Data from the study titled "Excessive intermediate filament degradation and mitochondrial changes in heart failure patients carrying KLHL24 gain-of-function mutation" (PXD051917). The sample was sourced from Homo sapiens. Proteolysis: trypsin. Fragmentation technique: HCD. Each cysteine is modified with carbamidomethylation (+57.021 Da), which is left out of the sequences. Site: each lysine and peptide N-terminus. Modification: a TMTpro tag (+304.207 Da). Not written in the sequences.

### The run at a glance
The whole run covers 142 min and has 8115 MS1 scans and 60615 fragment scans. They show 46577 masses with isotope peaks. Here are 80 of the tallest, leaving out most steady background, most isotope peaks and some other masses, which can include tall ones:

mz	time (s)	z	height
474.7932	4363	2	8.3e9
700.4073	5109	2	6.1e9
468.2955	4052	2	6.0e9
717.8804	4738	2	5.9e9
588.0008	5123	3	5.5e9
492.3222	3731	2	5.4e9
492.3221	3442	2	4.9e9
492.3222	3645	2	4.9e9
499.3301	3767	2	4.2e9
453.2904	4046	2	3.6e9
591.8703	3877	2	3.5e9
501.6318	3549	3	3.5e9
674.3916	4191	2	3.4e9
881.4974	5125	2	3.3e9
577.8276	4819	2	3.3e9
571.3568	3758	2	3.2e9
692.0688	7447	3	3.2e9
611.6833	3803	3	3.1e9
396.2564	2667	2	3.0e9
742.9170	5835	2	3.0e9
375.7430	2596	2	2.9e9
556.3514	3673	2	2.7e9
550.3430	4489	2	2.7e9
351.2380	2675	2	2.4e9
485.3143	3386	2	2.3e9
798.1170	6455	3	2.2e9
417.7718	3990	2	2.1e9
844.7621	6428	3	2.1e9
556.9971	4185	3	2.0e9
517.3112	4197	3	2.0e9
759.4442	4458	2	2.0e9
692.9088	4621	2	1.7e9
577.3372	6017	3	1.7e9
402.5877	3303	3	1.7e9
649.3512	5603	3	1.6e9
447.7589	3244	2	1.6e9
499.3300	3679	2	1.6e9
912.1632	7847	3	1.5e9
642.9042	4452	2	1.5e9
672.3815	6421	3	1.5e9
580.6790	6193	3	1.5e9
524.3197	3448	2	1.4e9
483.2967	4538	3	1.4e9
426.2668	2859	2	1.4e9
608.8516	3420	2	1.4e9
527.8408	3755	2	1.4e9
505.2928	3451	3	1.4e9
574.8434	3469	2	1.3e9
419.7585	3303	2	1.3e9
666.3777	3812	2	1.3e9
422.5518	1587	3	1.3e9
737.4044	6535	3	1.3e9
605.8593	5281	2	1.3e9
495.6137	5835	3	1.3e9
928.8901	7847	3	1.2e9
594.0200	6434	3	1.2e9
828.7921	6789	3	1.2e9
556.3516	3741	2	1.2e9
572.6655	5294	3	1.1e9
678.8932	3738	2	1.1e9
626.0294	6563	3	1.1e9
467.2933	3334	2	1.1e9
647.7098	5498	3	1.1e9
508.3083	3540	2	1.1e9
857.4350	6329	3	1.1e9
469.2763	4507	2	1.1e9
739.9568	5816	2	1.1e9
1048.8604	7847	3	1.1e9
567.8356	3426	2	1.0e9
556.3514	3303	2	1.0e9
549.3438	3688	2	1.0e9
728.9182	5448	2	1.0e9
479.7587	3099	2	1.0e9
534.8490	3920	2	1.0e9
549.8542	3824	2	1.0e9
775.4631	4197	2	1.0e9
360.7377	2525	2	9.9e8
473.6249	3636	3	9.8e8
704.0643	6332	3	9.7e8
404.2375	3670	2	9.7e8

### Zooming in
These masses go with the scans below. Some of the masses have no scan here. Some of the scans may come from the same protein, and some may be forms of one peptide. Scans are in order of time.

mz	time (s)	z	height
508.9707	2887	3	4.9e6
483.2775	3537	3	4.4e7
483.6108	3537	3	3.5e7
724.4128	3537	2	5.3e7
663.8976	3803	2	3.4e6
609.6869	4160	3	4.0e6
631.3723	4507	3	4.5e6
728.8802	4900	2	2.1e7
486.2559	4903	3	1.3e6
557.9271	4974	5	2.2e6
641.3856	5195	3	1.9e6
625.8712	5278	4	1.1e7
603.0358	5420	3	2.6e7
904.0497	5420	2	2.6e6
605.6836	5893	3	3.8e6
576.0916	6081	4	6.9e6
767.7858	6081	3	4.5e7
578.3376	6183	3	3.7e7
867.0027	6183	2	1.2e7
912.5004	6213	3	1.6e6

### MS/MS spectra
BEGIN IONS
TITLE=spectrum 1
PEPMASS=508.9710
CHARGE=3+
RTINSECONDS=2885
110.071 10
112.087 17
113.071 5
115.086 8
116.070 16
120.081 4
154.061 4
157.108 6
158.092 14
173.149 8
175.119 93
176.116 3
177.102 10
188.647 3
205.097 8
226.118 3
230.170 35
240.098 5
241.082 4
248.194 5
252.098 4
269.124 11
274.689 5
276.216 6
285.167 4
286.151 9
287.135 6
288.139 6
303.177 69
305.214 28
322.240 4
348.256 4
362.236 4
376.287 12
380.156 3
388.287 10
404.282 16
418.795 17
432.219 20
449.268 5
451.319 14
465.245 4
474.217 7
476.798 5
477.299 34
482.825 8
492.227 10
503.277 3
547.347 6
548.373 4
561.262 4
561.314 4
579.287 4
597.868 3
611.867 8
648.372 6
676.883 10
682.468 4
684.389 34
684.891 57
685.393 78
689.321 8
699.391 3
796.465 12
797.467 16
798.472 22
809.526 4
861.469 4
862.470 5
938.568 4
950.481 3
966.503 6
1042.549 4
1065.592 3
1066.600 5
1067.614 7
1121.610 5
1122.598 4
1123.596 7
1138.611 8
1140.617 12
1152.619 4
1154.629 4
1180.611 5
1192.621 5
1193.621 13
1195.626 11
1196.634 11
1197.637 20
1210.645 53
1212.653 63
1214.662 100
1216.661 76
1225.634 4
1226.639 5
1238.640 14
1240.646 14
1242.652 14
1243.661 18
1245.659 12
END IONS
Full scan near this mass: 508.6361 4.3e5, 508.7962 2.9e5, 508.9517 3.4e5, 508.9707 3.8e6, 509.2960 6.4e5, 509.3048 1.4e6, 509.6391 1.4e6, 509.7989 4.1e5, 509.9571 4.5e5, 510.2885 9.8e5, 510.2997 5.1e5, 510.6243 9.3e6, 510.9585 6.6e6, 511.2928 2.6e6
ID: VKQEEQR
ID confidence: 0.99
Source protein: Transforming acidic coiled-coil-containing protein 1 (TACC1, O75410)
Labelled peaks: 112.087: immonium R-NH3, 157.108: y1-H2O, 158.092: y1-NH3, 175.119: y1, 285.167: y2-H2O, 286.151: y2-NH3, 303.177: y2, 305.214: cleaved tag, 376.287: a1, 404.282: b1, 418.795: b2 2+, 432.219: y3, 482.825: b3 2+, 547.347: b4 2+, 561.262: y4, 561.314: y6 2+, 611.867: b5 2+, 689.321: y5

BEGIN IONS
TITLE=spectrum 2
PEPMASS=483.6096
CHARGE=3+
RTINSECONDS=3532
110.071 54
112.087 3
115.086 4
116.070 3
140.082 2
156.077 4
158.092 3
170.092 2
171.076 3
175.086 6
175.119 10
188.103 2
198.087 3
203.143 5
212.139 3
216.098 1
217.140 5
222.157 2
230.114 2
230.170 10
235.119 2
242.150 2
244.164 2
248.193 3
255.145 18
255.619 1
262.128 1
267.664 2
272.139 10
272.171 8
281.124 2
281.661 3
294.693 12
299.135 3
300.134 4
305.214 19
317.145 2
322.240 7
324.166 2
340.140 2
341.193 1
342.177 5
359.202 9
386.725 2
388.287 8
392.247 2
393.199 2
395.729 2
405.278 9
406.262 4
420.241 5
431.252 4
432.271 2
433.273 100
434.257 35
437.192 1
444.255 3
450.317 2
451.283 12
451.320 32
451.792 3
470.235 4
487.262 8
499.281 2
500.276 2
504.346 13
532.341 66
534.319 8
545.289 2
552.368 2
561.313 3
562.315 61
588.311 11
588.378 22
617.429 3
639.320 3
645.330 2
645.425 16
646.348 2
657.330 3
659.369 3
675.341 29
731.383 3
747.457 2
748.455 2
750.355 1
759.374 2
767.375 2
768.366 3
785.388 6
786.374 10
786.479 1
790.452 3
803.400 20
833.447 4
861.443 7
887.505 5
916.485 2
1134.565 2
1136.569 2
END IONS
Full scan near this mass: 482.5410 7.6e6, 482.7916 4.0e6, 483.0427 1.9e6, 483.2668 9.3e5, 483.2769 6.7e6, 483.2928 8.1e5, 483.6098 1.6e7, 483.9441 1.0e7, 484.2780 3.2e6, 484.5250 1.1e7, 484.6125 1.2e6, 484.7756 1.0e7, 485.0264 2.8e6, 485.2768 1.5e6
ID: QVLQSTQSPR picked at isotope +1
ID confidence: 0.90
Source protein: PALM2-AKAP2 fusion protein (PALM2AKAP2, Q9Y2D5)
Labelled peaks: 112.087: immonium R-NH3, 158.092: y1-NH3, 175.119: y1, 188.103: internal-QS-CO, 198.087: internal-QS-H2O, 216.098: internal-QS, 230.114: internal-TQ, 242.150: internal-LQ, 255.145: y2-NH3, 272.171: y2, 299.135: internal-QST-H2O, 305.214: cleaved tag, 317.145: internal-QST, 341.193: y3-H2O, 342.177: y3-NH3, 359.202: y3, 393.199: y7-H2O 2+, 405.278: a1, 433.273: b1, 470.235: y4-NH3, 487.262: y4, 504.346: a2, 532.341: b2, 588.311: y5, 617.429: a3, 645.425: b3, 657.330: y6-H2O, 675.341: y6, 785.388: y7-H2O, 786.374: y7-NH3, 803.400: y7, 916.485: y8

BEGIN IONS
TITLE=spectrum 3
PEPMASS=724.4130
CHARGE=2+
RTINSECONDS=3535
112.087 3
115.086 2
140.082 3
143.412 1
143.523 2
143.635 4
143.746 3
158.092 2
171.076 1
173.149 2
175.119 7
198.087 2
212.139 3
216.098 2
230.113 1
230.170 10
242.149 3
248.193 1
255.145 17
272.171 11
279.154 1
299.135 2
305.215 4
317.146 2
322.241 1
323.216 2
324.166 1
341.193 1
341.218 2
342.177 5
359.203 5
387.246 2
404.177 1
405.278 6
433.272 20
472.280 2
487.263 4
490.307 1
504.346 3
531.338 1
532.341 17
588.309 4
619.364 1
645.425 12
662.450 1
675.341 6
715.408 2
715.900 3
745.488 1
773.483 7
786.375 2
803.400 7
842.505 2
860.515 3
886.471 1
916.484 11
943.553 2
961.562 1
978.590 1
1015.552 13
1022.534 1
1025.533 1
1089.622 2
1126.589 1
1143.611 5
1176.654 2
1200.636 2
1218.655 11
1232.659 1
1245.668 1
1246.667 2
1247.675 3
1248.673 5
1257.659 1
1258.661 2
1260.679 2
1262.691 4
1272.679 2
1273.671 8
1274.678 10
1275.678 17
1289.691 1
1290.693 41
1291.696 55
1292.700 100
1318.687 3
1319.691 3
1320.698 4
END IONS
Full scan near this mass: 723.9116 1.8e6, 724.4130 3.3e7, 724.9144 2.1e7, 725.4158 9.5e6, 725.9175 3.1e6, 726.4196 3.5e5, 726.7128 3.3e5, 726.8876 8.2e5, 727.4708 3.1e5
ID: QVLQSTQSPR
ID confidence: 0.99
Source protein: PALM2-AKAP2 fusion protein (PALM2AKAP2, Q9Y2D5)
Labelled peaks: 112.087: immonium R-NH3, 158.092: y1-NH3, 175.119: y1, 255.145: y2-NH3, 272.171: y2, 299.135: internal-QST-H2O, 305.215: cleaved tag, 317.146: internal-QST, 341.193: y3-H2O, 341.218: internal-VLQ, 342.177: y3-NH3, 359.203: y3, 404.177: internal-STQS, 405.278: a1, 433.272: b1, 487.263: y4, 504.346: a2, 532.341: b2, 588.309: y5, 645.425: b3, 675.341: y6, 715.408: precursor-H2O 2+, 715.900: precursor-NH3 2+, 745.488: a4, 773.483: b4, 786.375: y7-NH3, 803.400: y7, 842.505: b5-H2O, 860.515: b5, 916.484: y8, 943.553: b6-H2O, 961.562: b6, 1015.552: y9, 1089.622: b7, 1176.654: b8

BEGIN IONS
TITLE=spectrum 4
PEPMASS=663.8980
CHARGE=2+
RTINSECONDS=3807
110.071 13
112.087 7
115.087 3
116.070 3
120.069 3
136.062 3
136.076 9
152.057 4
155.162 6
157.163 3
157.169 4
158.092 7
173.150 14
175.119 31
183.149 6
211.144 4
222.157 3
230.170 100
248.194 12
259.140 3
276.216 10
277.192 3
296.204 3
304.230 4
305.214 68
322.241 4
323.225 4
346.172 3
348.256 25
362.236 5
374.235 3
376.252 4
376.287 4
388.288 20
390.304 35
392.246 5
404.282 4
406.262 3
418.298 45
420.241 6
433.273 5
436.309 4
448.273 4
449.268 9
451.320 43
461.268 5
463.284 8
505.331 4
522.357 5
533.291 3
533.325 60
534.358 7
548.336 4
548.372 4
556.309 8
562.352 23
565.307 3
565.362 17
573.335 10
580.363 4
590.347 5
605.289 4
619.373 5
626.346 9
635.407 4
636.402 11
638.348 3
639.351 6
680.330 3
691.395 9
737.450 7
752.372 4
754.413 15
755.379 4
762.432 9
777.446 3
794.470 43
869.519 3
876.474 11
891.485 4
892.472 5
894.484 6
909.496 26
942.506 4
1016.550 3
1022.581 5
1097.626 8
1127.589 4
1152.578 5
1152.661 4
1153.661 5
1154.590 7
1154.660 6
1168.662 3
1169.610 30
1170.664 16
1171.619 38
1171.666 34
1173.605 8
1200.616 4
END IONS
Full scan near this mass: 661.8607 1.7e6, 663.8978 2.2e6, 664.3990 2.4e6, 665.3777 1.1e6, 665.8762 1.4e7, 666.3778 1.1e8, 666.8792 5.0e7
ID: unassigned

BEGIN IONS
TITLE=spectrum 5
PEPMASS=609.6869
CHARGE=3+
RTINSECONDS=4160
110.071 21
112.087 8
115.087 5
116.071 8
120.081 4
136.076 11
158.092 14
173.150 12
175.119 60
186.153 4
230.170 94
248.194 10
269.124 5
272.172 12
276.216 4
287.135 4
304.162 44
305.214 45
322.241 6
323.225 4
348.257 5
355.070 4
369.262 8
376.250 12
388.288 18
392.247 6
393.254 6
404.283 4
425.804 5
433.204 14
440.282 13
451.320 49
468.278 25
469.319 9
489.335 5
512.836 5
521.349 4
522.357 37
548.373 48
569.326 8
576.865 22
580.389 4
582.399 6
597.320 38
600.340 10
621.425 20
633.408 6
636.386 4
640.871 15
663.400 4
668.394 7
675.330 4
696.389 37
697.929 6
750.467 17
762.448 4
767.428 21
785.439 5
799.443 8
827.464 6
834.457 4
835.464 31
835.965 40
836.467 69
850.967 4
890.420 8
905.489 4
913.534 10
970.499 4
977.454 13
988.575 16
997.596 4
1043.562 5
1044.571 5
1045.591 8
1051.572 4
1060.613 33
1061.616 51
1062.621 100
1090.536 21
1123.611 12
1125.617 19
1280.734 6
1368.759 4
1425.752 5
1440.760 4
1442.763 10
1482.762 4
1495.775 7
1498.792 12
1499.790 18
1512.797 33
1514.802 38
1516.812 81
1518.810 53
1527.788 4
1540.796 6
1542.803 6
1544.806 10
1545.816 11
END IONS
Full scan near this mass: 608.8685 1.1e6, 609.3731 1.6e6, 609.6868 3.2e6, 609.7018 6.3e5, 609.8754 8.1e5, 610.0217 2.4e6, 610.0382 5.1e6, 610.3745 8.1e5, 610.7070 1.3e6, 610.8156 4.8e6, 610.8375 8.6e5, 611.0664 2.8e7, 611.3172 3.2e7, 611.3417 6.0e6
ID: KLSSQLEEER
ID confidence: 0.90
Source protein: CTTNBP2 N-terminal-like protein (CTTNBP2NL, Q9P2B4)
Labelled peaks: 112.087: immonium R-NH3, 158.092: y1-NH3, 175.119: y1, 287.135: y2-NH3, 304.162: y2, 305.214: cleaved tag, 369.262: b1 2+, 425.804: b2 2+, 433.204: y3, 469.319: b3 2+, 512.836: b4 2+, 576.865: b5 2+, 633.408: b6 2+, 675.330: y5, 697.929: b7 2+, 762.448: b8 2+, 890.420: y7, 977.454: y8, 1090.536: y9

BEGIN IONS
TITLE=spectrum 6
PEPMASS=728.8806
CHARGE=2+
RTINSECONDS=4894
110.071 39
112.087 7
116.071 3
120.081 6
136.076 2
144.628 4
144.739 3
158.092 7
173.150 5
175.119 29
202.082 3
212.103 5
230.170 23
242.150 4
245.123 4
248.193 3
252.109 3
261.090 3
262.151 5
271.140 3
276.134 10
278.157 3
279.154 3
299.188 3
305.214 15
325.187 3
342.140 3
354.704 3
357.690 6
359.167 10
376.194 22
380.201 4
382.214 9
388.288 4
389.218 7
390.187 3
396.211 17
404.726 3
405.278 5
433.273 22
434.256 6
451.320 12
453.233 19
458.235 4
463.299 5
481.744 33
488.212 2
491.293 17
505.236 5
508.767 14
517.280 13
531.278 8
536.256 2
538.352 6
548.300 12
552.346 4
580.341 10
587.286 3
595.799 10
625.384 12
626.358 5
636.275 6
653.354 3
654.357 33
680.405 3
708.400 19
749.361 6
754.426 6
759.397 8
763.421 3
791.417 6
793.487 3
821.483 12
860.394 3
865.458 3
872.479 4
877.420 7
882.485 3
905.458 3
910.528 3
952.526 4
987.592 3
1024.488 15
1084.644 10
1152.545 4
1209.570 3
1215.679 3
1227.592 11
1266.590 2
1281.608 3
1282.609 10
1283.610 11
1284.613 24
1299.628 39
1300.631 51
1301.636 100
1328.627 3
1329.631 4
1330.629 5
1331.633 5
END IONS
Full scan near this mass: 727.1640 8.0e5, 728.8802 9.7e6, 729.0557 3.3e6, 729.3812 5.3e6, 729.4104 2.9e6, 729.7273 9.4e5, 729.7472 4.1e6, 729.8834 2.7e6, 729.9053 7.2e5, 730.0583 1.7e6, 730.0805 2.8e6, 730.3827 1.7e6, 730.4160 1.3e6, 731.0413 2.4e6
ID: QFQLMENSR
ID confidence: 0.99
Source protein: PALM2-AKAP2 fusion protein (PALM2AKAP2, Q9Y2D5)
Labelled peaks: 112.087: immonium R-NH3, 120.081: immonium F, 158.092: y1-NH3, 175.119: y1, 245.123: y2-NH3, 262.151: y2, 305.214: cleaved tag, 359.167: y3-NH3, 376.194: y3, 389.218: internal-FQL, 405.278: a1, 433.273: b1, 488.212: y4-NH3, 505.236: y4, 552.346: a2, 580.341: b2, 636.275: y5, 680.405: a3, 708.400: b3, 749.361: y6, 793.487: a4, 821.483: b4, 860.394: y7-NH3, 877.420: y7, 952.526: b5, 1024.488: y8
Probable co-eluting peptide: WYHNGVELQESSK (3+), giving 451.320: y1, 538.352: y2, 625.384: y3, 654.357: b2, 754.426: y4, 791.417: b3, 882.485: y5, 905.458: b4

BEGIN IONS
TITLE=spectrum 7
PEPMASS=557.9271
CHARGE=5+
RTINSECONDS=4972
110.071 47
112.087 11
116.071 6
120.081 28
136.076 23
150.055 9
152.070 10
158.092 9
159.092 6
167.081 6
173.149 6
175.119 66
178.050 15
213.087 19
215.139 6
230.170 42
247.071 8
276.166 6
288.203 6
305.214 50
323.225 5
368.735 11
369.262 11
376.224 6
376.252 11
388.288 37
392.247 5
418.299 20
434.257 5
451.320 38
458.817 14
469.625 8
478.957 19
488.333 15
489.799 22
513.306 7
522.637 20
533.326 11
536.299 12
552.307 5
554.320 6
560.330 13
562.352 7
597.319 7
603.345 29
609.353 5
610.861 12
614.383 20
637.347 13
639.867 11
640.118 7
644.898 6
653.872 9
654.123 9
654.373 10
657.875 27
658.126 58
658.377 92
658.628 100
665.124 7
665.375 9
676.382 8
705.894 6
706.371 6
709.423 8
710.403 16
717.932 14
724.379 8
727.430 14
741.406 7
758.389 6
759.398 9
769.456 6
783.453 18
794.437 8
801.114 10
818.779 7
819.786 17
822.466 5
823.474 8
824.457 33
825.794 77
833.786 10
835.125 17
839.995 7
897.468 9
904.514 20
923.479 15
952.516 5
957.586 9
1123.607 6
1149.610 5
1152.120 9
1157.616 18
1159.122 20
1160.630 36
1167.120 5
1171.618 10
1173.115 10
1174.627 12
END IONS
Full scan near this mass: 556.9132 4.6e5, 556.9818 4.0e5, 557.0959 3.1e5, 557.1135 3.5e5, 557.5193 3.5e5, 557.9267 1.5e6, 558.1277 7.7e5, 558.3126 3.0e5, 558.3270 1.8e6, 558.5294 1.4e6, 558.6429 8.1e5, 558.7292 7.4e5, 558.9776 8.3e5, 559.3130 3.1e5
ID: KVRPSEEMLELEKER
ID confidence: 0.99
Source protein: PALM2-AKAP2 fusion protein (PALM2AKAP2, Q9Y2D5)
Labelled peaks: 112.087: immonium R-NH3, 158.092: y1-NH3, 175.119: y1, 305.214: cleaved tag, 368.735: y3 2+, 369.262: b1 2+, 478.957: b7 3+, 488.333: b3-NH3 2+, 489.799: y5 2+, 522.637: b8 3+, 554.320: y6 2+, 560.330: b9 3+, 603.345: b10 3+, 610.861: y7 2+, 644.898: b6-NH3 2+, 676.382: y8 2+, 709.423: b7-NH3 2+, 717.932: b7 2+, 783.453: b8 2+, 839.995: b9 2+, 897.468: y12 2+, 904.514: b10 2+

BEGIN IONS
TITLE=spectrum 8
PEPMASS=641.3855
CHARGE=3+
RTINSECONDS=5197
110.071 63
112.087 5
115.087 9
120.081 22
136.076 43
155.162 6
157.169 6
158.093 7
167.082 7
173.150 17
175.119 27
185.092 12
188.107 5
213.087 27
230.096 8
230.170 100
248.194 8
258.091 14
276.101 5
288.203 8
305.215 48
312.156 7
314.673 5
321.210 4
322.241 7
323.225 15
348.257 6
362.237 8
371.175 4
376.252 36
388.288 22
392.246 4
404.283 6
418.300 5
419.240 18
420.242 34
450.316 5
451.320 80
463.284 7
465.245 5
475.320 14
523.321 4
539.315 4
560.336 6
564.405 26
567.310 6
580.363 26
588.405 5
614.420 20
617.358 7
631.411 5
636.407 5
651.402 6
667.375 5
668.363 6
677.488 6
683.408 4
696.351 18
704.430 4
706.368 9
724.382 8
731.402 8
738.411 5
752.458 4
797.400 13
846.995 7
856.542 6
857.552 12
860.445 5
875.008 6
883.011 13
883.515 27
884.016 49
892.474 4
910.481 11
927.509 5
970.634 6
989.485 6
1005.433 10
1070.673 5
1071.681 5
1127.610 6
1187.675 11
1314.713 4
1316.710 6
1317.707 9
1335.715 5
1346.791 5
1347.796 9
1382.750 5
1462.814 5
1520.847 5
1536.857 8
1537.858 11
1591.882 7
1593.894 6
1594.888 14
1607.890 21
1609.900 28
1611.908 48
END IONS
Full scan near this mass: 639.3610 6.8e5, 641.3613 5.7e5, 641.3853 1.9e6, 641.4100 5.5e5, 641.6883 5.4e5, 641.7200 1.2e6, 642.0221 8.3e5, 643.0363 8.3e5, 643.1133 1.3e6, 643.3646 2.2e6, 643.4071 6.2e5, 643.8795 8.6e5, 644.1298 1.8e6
ID: DFETLKEK
ID confidence: 0.99
Source protein: CTTNBP2 N-terminal-like protein (CTTNBP2NL, Q9P2B4)
Labelled peaks: 120.081: immonium F, 305.215: cleaved tag, 392.246: a1, 420.242: b1, 451.320: y1, 539.315: a2, 567.310: b2, 580.363: y2, 668.363: a3, 696.351: b3, 797.400: b4, 892.474: b5-H2O, 910.481: b5

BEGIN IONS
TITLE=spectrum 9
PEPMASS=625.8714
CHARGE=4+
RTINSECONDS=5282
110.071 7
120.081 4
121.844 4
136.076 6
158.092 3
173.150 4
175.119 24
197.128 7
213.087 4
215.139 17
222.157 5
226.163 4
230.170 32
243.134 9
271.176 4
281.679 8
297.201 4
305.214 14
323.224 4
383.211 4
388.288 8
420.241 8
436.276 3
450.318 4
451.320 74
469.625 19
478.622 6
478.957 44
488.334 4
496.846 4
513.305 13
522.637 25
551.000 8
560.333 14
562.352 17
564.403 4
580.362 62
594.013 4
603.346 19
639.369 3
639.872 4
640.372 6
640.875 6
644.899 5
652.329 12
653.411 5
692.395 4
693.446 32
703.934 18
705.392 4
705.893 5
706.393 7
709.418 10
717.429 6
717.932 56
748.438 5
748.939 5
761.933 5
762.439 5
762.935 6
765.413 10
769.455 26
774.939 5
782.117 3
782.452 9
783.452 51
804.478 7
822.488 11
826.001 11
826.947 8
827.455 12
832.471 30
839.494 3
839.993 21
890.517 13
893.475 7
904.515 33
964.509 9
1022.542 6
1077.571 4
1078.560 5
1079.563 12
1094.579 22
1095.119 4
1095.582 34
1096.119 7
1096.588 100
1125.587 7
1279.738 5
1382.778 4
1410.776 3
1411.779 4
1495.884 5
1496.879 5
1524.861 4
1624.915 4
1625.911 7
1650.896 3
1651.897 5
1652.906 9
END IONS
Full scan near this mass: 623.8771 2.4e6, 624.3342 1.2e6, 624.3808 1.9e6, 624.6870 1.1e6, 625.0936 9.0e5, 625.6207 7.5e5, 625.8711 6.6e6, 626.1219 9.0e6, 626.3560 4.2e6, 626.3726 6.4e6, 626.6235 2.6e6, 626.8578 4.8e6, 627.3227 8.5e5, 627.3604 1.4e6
Against scan 7, this peptide measures about 285.14 Da lighter. The peaks in common include that scan's b7 2+, b7 3+, b8 2+, b8 3+, b9 2+, b9 3+, b10 2+ and b10 3+. Shifted by that mass, divided by the ion's charge: that scan's y3 2+ to 226.163 (y1 2+ here).
ID: KVRPSEEMLELEK
ID confidence: 0.99
Source protein: PALM2-AKAP2 fusion protein (PALM2AKAP2, Q9Y2D5)
Labelled peaks: 215.139: internal-LE-CO, 226.163: y1 2+, 243.134: internal-LE, 281.679: y2-H2O 2+, 305.214: cleaved tag, 451.320: y1, 478.957: b7 3+, 488.334: b3-NH3 2+, 496.846: b3 2+, 522.637: b8 3+, 560.333: b9 3+, 562.352: y2-H2O, 580.362: y2, 603.346: b10 3+, 644.899: b6-NH3 2+, 653.411: b6 2+, 693.446: y3, 709.418: b7-NH3 2+, 717.932: b7 2+, 774.939: b8-NH3 2+, 783.452: b8 2+, 804.478: y4-H2O, 822.488: y4, 839.993: b9 2+, 904.515: b10 2+
Probable co-eluting peptide: DTMLQALR (2+), giving 175.119: y1, 652.329: b3, 765.413: b4, 832.471: y7, 893.475: b5, 964.509: b6

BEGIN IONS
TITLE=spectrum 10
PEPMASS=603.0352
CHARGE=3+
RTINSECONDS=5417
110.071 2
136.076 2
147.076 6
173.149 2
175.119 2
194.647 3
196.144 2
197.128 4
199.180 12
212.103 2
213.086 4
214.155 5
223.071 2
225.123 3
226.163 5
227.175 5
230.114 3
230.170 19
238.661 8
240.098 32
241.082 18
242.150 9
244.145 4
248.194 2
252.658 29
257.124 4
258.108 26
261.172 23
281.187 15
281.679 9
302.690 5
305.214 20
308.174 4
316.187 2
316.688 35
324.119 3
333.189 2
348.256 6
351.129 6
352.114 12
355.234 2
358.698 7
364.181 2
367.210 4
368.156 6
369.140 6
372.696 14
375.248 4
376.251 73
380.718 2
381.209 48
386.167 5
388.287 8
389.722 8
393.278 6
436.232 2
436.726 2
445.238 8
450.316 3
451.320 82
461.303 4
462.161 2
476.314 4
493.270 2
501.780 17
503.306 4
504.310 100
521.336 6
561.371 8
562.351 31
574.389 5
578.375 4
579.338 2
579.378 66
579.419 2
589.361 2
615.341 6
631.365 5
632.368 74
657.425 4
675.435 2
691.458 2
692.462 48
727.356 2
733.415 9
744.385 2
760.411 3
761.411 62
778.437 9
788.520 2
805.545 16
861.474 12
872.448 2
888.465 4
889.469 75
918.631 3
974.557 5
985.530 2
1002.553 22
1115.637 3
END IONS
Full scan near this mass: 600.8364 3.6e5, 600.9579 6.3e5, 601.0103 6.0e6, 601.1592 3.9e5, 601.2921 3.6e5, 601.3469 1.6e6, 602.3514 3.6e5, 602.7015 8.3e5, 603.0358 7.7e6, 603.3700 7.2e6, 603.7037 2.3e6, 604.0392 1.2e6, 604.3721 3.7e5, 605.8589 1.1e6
ID: AQQEQLLLQK
ID confidence: 0.99
Source protein: PALM2-AKAP2 fusion protein (PALM2AKAP2, Q9Y2D5)
Labelled peaks: 199.180: internal-LL-CO, 214.155: internal-QL-CO, 226.163: y1 2+, 227.175: internal-LL, 230.114: internal-QE-CO, 240.098: internal-QE-H2O, 242.150: internal-QL, 257.124: internal-QQ, 258.108: internal-QE, 281.679: y2-NH3 2+, 305.214: cleaved tag, 348.256: a1, 355.234: internal-QLL, 368.156: internal-QQE-H2O, 376.251: b1, 386.167: internal-QQE, 451.320: y1, 476.314: a2, 504.310: b2, 561.371: y2-H2O, 562.351: y2-NH3, 579.378: y2, 615.341: b3-NH3, 632.368: b3, 675.435: y3-NH3, 692.462: y3, 733.415: a4, 744.385: b4-NH3, 761.411: b4, 788.520: y4-NH3, 805.545: y4, 861.474: a5, 872.448: b5-NH3, 889.469: b5, 918.631: y5, 974.557: a6, 985.530: b6-NH3, 1002.553: b6, 1115.637: b7

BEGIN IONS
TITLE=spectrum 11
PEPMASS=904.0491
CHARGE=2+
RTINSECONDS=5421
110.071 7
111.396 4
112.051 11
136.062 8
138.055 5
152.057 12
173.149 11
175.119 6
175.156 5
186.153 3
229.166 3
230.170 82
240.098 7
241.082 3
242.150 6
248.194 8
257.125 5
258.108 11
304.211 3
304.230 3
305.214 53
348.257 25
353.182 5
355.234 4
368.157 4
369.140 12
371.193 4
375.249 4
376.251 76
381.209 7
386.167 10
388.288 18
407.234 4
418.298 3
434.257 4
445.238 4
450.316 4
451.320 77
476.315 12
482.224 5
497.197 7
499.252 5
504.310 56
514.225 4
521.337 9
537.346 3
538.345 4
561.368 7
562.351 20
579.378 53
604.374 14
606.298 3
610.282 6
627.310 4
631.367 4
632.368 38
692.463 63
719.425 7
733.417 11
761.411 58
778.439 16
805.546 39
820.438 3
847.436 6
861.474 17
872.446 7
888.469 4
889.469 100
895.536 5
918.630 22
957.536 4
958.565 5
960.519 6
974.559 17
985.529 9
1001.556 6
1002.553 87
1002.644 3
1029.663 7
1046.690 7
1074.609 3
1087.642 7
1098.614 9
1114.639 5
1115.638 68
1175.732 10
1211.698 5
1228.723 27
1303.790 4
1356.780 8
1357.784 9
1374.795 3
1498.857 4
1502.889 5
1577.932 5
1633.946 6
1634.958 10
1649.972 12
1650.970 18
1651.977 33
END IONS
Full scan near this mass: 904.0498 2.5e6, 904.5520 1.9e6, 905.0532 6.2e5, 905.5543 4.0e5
The same neutral mass as scan 10, at another charge and at about the same time. Recurring here: scan 10's b5, b6, b7, y1, y2, y3, y4 and y5.
ID: AQQEQLLLQK
ID confidence: 0.99
Source protein: PALM2-AKAP2 fusion protein (PALM2AKAP2, Q9Y2D5)
Labelled peaks: 240.098: internal-QE-H2O, 242.150: internal-QL, 257.125: internal-QQ, 258.108: internal-QE, 305.214: cleaved tag, 348.257: a1, 353.182: internal-EQL-H2O, 355.234: internal-QLL, 368.157: internal-QQE-H2O, 371.193: internal-EQL, 376.251: b1, 386.167: internal-QQE, 451.320: y1, 476.315: a2, 499.252: internal-QEQL, 504.310: b2, 514.225: internal-QQEQ, 561.368: y2-H2O, 562.351: y2-NH3, 579.378: y2, 604.374: a3, 632.368: b3, 692.463: y3, 733.417: a4, 761.411: b4, 805.546: y4, 861.474: a5, 872.446: b5-NH3, 889.469: b5, 895.536: precursor-NH3 2+, 918.630: y5, 974.559: a6, 985.529: b6-NH3, 1002.553: b6, 1029.663: y6-NH3, 1046.690: y6, 1087.642: a7, 1098.614: b7-NH3, 1115.638: b7, 1175.732: y7, 1211.698: b8-NH3, 1228.723: b8, 1303.790: y8, 1356.780: b9, 1357.784: b9 M+1

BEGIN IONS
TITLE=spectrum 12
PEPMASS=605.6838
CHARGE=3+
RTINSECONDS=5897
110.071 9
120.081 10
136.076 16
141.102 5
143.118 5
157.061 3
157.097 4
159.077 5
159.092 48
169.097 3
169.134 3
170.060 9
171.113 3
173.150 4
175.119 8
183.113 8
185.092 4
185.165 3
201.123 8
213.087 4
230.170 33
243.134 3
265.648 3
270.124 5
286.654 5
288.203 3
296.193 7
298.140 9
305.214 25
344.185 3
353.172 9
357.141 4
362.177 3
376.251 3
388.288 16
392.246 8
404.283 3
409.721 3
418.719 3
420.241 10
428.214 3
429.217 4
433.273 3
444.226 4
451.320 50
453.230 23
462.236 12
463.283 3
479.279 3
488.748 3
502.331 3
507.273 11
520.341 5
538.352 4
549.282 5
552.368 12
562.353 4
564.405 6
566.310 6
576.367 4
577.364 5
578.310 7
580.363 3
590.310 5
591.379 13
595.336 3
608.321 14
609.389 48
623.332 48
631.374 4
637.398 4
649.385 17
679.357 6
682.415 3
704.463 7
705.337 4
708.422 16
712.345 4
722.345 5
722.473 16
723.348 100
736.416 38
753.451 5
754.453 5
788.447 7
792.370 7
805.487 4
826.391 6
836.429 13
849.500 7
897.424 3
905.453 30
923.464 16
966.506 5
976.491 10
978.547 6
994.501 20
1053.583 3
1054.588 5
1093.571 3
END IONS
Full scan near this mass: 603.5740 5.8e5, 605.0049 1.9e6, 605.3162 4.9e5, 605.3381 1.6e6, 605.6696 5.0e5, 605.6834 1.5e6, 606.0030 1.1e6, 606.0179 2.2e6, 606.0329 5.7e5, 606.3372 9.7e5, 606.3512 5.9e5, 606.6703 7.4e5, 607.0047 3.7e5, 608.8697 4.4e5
ID: DSTDISAVLGTK
ID confidence: 0.99
Source protein: Transforming acidic coiled-coil-containing protein 1 (TACC1, O75410)
Labelled peaks: 296.193: y3-H2O 2+, 305.214: cleaved tag, 392.246: a1, 420.241: b1, 451.320: y1, 479.279: a2, 507.273: b2, 552.368: y2, 590.310: b3-H2O, 591.379: y3-H2O, 608.321: b3, 609.389: y3, 704.463: y4-H2O, 705.337: b4-H2O, 722.473: y4, 723.348: b4, 836.429: b5, 905.453: b6-H2O, 923.464: b6, 966.506: a7, 976.491: b7-H2O, 994.501: b7, 1093.571: b8
Probable co-eluting peptide: DEYNALPAWK (3+), giving 549.282: b2, 637.398: y2, 712.345: b3, 805.487: y4, 826.391: b4, 897.424: b5

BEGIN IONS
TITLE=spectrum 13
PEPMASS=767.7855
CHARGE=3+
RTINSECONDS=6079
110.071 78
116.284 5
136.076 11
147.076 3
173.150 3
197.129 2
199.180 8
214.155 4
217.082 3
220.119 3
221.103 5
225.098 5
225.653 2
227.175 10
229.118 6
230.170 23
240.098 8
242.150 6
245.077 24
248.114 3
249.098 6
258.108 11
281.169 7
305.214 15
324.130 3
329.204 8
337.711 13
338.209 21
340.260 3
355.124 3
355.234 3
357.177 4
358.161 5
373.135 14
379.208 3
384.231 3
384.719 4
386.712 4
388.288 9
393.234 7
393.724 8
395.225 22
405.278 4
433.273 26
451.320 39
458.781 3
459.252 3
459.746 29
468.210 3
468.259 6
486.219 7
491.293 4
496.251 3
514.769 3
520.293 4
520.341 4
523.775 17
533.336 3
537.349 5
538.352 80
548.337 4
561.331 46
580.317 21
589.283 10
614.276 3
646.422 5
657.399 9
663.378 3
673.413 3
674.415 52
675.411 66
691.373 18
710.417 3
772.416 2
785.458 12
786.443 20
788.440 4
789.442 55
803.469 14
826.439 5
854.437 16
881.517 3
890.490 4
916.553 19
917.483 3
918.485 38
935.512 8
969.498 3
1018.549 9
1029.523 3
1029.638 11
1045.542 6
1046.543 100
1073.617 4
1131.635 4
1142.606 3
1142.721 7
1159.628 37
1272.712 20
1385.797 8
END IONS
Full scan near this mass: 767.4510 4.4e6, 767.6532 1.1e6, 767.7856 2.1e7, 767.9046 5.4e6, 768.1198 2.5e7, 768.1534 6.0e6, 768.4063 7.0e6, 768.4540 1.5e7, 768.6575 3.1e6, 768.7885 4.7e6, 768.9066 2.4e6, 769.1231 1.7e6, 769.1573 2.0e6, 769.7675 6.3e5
ID: QQLDEQILLLQHSK
ID confidence: 0.99
Source protein: PALM2-AKAP2 fusion protein (PALM2AKAP2, Q9Y2D5)
Labelled peaks: 110.071: immonium H, 199.180: internal-IL-CO, 214.155: internal-QL-CO, 217.082: internal-DE-CO, 225.098: internal-HS, 227.175: internal-IL, 229.118: internal-LD, 240.098: internal-EQ-H2O, 242.150: internal-QL, 245.077: internal-DE, 258.108: internal-EQ, 305.214: cleaved tag, 329.204: y3-H2O 2+, 338.209: y3 2+, 340.260: internal-ILL, 355.124: internal-DEQ-H2O, 355.234: internal-QIL, 357.177: internal-QLD, 358.161: internal-LDE, 373.135: internal-DEQ, 379.208: internal-LQH, 393.234: y4-H2O 2+, 393.724: y4-NH3 2+, 405.278: a1, 433.273: b1, 451.320: y1, 458.781: y5 2+, 486.219: internal-QLDE, 520.341: y2-H2O, 533.336: a2, 538.352: y2, 561.331: b2, 646.422: a3, 657.399: y3-H2O, 674.415: b3, 675.411: y3, 772.416: b4-NH3, 785.458: y4-H2O, 786.443: y4-NH3, 789.442: b4, 803.469: y4, 890.490: a5, 916.553: y5, 918.485: b5, 1018.549: a6, 1029.523: b6-NH3, 1029.638: y6, 1046.543: b6, 1131.635: a7, 1142.606: b7-NH3, 1142.721: y7, 1159.628: b7, 1272.712: b8, 1385.797: b9
Probable co-eluting peptide: WAEYHADIYDKVSGDMQK (4+), giving 691.373: b3, 710.417: y3, 854.437: b4, 969.498: y6

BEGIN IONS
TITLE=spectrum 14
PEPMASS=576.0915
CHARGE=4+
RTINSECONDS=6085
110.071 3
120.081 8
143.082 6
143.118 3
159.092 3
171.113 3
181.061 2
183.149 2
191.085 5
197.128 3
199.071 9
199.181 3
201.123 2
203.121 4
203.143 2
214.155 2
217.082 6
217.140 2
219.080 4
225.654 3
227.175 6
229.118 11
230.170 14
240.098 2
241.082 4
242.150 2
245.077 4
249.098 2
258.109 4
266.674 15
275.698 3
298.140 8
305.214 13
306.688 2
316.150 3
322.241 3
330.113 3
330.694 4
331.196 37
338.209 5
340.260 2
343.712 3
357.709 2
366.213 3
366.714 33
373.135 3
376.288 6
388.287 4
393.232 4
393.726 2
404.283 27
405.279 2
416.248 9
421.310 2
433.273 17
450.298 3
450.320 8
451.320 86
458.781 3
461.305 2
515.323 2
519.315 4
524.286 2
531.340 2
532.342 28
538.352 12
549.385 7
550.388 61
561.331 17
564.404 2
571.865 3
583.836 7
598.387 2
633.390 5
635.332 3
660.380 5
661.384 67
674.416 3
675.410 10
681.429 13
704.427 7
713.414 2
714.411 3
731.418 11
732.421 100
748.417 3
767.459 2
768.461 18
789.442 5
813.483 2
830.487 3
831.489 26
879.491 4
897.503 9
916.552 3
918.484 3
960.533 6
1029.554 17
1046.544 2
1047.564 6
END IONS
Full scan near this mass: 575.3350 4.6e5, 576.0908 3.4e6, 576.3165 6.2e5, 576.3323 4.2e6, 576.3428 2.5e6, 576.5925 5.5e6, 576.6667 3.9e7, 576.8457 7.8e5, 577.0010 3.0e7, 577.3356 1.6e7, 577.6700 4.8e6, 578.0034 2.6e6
The same neutral mass as scan 13, in a different charge state and at about the same time. The peaks in common include that scan's b5, b6, y1, y2, y3, y3 2+, y5 and y5 2+.
ID: QQLDEQILLLQHSK
ID confidence: 0.99
Source protein: PALM2-AKAP2 fusion protein (PALM2AKAP2, Q9Y2D5)
Labelled peaks: 110.071: immonium H, 305.214: cleaved tag, 338.209: y3 2+, 393.232: y4-H2O 2+, 393.726: y4-NH3 2+, 405.279: a1, 433.273: b1, 451.320: y1, 458.781: y5 2+, 515.323: y6 2+, 538.352: y2, 561.331: b2, 571.865: y7 2+, 674.416: b3, 675.410: y3, 789.442: b4, 916.552: y5, 918.484: b5, 1046.544: b6
Probable co-eluting peptide: VQEAVESMVK (3+), giving 532.342: b2, 550.388: y2, 661.384: b3, 681.429: y3, 732.421: b4, 768.461: y4, 831.489: b5, 897.503: y5, 960.533: b6, 1047.564: b7

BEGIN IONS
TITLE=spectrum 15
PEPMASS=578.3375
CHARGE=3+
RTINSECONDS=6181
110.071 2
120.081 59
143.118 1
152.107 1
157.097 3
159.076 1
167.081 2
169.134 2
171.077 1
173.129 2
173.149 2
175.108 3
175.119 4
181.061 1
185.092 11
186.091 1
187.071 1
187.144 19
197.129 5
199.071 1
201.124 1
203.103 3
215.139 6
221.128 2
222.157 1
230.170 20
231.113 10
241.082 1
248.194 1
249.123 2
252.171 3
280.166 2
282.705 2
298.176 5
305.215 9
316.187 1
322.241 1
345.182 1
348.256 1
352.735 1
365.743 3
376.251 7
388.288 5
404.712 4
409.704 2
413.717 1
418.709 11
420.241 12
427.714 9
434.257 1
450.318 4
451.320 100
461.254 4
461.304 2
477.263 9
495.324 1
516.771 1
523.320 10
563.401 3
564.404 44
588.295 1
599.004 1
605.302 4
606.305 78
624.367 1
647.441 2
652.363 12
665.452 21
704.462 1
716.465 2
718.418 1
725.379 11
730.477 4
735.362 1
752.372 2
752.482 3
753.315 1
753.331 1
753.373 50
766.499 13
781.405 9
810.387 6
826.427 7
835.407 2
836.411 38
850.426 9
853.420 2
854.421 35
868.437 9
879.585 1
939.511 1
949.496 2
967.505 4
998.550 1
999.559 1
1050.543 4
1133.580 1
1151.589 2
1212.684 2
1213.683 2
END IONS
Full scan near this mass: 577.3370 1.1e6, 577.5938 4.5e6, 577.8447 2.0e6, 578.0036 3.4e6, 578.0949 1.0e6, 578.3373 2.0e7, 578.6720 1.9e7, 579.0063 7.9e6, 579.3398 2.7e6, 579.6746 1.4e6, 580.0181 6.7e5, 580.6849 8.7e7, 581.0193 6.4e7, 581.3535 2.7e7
ID: DGEFTLTTLK
ID confidence: 0.99
Source protein: PALM2-AKAP2 fusion protein (PALM2AKAP2, Q9Y2D5)
Labelled peaks: 120.081: immonium F, 159.076: internal-GE-CO, 175.108: internal-TT-CO, 185.092: internal-TT-H2O, 187.071: internal-GE, 187.144: internal-TL-CO, 197.129: internal-TL-H2O, 203.103: internal-TT, 215.139: internal-TL, 221.128: internal-FT-CO, 231.113: internal-FT-H2O, 249.123: internal-FT, 282.705: y2 2+, 298.176: internal-TLT-H2O, 305.215: cleaved tag, 316.187: internal-TLT, 420.241: b1, 451.320: y1, 477.263: b2, 564.404: y2, 588.295: b3-H2O, 606.305: b3, 647.441: y3-H2O, 665.452: y3, 725.379: a4, 735.362: b4-H2O, 753.373: b4, 766.499: y4, 826.427: a5, 836.411: b5-H2O, 854.421: b5, 879.585: y5, 939.511: a6, 949.496: b6-H2O, 967.505: b6, 1050.543: b7-H2O, 1151.589: b8-H2O

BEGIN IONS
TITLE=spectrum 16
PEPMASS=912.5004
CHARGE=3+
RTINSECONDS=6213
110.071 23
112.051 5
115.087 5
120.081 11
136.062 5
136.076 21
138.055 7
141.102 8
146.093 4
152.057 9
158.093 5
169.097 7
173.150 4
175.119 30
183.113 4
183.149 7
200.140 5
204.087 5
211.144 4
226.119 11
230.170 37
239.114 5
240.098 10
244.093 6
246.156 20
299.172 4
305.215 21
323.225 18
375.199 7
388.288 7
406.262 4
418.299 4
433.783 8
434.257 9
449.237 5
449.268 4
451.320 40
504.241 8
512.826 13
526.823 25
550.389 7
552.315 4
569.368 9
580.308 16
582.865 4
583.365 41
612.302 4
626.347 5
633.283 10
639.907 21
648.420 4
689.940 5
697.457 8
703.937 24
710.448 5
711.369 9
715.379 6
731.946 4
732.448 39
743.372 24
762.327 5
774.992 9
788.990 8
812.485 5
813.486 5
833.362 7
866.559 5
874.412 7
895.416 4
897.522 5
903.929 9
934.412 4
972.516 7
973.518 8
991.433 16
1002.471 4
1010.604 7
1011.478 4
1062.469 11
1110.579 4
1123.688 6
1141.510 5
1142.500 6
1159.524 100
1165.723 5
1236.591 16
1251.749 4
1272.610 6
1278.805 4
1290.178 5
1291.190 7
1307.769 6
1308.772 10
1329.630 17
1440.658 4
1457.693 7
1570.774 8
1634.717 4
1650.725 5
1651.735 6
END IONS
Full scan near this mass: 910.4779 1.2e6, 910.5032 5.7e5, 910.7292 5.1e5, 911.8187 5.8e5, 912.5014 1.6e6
ID: EKWLLQGIPAGTAEEEEAR
ID confidence: 0.99
Source protein: PALM2-AKAP2 fusion protein (PALM2AKAP2, Q9Y2D5)
Labelled peaks: 141.102: internal-PA-CO, 158.093: y1-NH3, 169.097: internal-PA, 175.119: y1, 183.149: internal-IP-CO, 211.144: internal-IP, 226.119: internal-PAG, 246.156: y2, 299.172: internal-LQG, 305.215: cleaved tag, 375.199: y3, 406.262: a1, 433.783: b2 2+, 434.257: b1, 504.241: y4, 526.823: b3 2+, 583.365: b4 2+, 633.283: y5, 639.907: b5 2+, 703.937: b6 2+, 732.448: b7 2+, 762.327: y6, 788.990: b8 2+, 833.362: y7, 866.559: b2, 934.412: y8, 991.433: y9, 1062.469: y10, 1141.510: y11-H2O, 1142.500: y11-NH3, 1159.524: y11, 1165.723: b4, 1272.610: y12, 1278.805: b5, 1329.630: y13, 1440.658: y14-NH3, 1457.693: y14, 1570.774: y15

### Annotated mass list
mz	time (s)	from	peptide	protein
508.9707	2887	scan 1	VKQEEQR	TACC1
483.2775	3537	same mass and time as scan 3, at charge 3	QVLQSTQSPR	PALM2AKAP2
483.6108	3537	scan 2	QVLQSTQSPR picked at isotope +1	PALM2AKAP2
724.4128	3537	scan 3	QVLQSTQSPR	PALM2AKAP2
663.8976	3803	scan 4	unlabelled	-
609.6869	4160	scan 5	KLSSQLEEER	CTTNBP2NL
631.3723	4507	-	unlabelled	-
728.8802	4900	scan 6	QFQLMENSR	PALM2AKAP2
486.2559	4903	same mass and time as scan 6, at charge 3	QFQLMENSR	PALM2AKAP2
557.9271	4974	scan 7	KVRPSEEMLELEKER	PALM2AKAP2
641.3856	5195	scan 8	DFETLKEK	CTTNBP2NL
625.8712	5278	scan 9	KVRPSEEMLELEK	PALM2AKAP2
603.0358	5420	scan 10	AQQEQLLLQK	PALM2AKAP2
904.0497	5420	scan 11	AQQEQLLLQK	PALM2AKAP2
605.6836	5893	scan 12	DSTDISAVLGTK	TACC1
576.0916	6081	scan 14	QQLDEQILLLQHSK	PALM2AKAP2
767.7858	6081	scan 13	QQLDEQILLLQHSK	PALM2AKAP2
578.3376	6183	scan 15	DGEFTLTTLK	PALM2AKAP2
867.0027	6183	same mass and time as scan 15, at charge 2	DGEFTLTTLK	PALM2AKAP2
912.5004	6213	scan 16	EKWLLQGIPAGTAEEEEAR	PALM2AKAP2

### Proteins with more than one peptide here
- Scans 1 and 12: 2 peptides of Transforming acidic coiled-coil-containing protein 1 (TACC1, O75410). These scans cover residues 158-169 and 723-729 of its 805 residues.
- Scans 2, 3, 6, 7, 9, 10, 11, 13, 14, 15 and 16: 8 peptides of PALM2-AKAP2 fusion protein (PALM2AKAP2, Q9Y2D5). These scans cover residues 29-42, 48-66, 396-405, 439-453, 504-513, 560-568 and 972-981 of its 1103 residues.
- Scans 5 and 8: 2 peptides of CTTNBP2 N-terminal-like protein (CTTNBP2NL, Q9P2B4). These scans cover residues 60-67 and 163-172 of its 639 residues.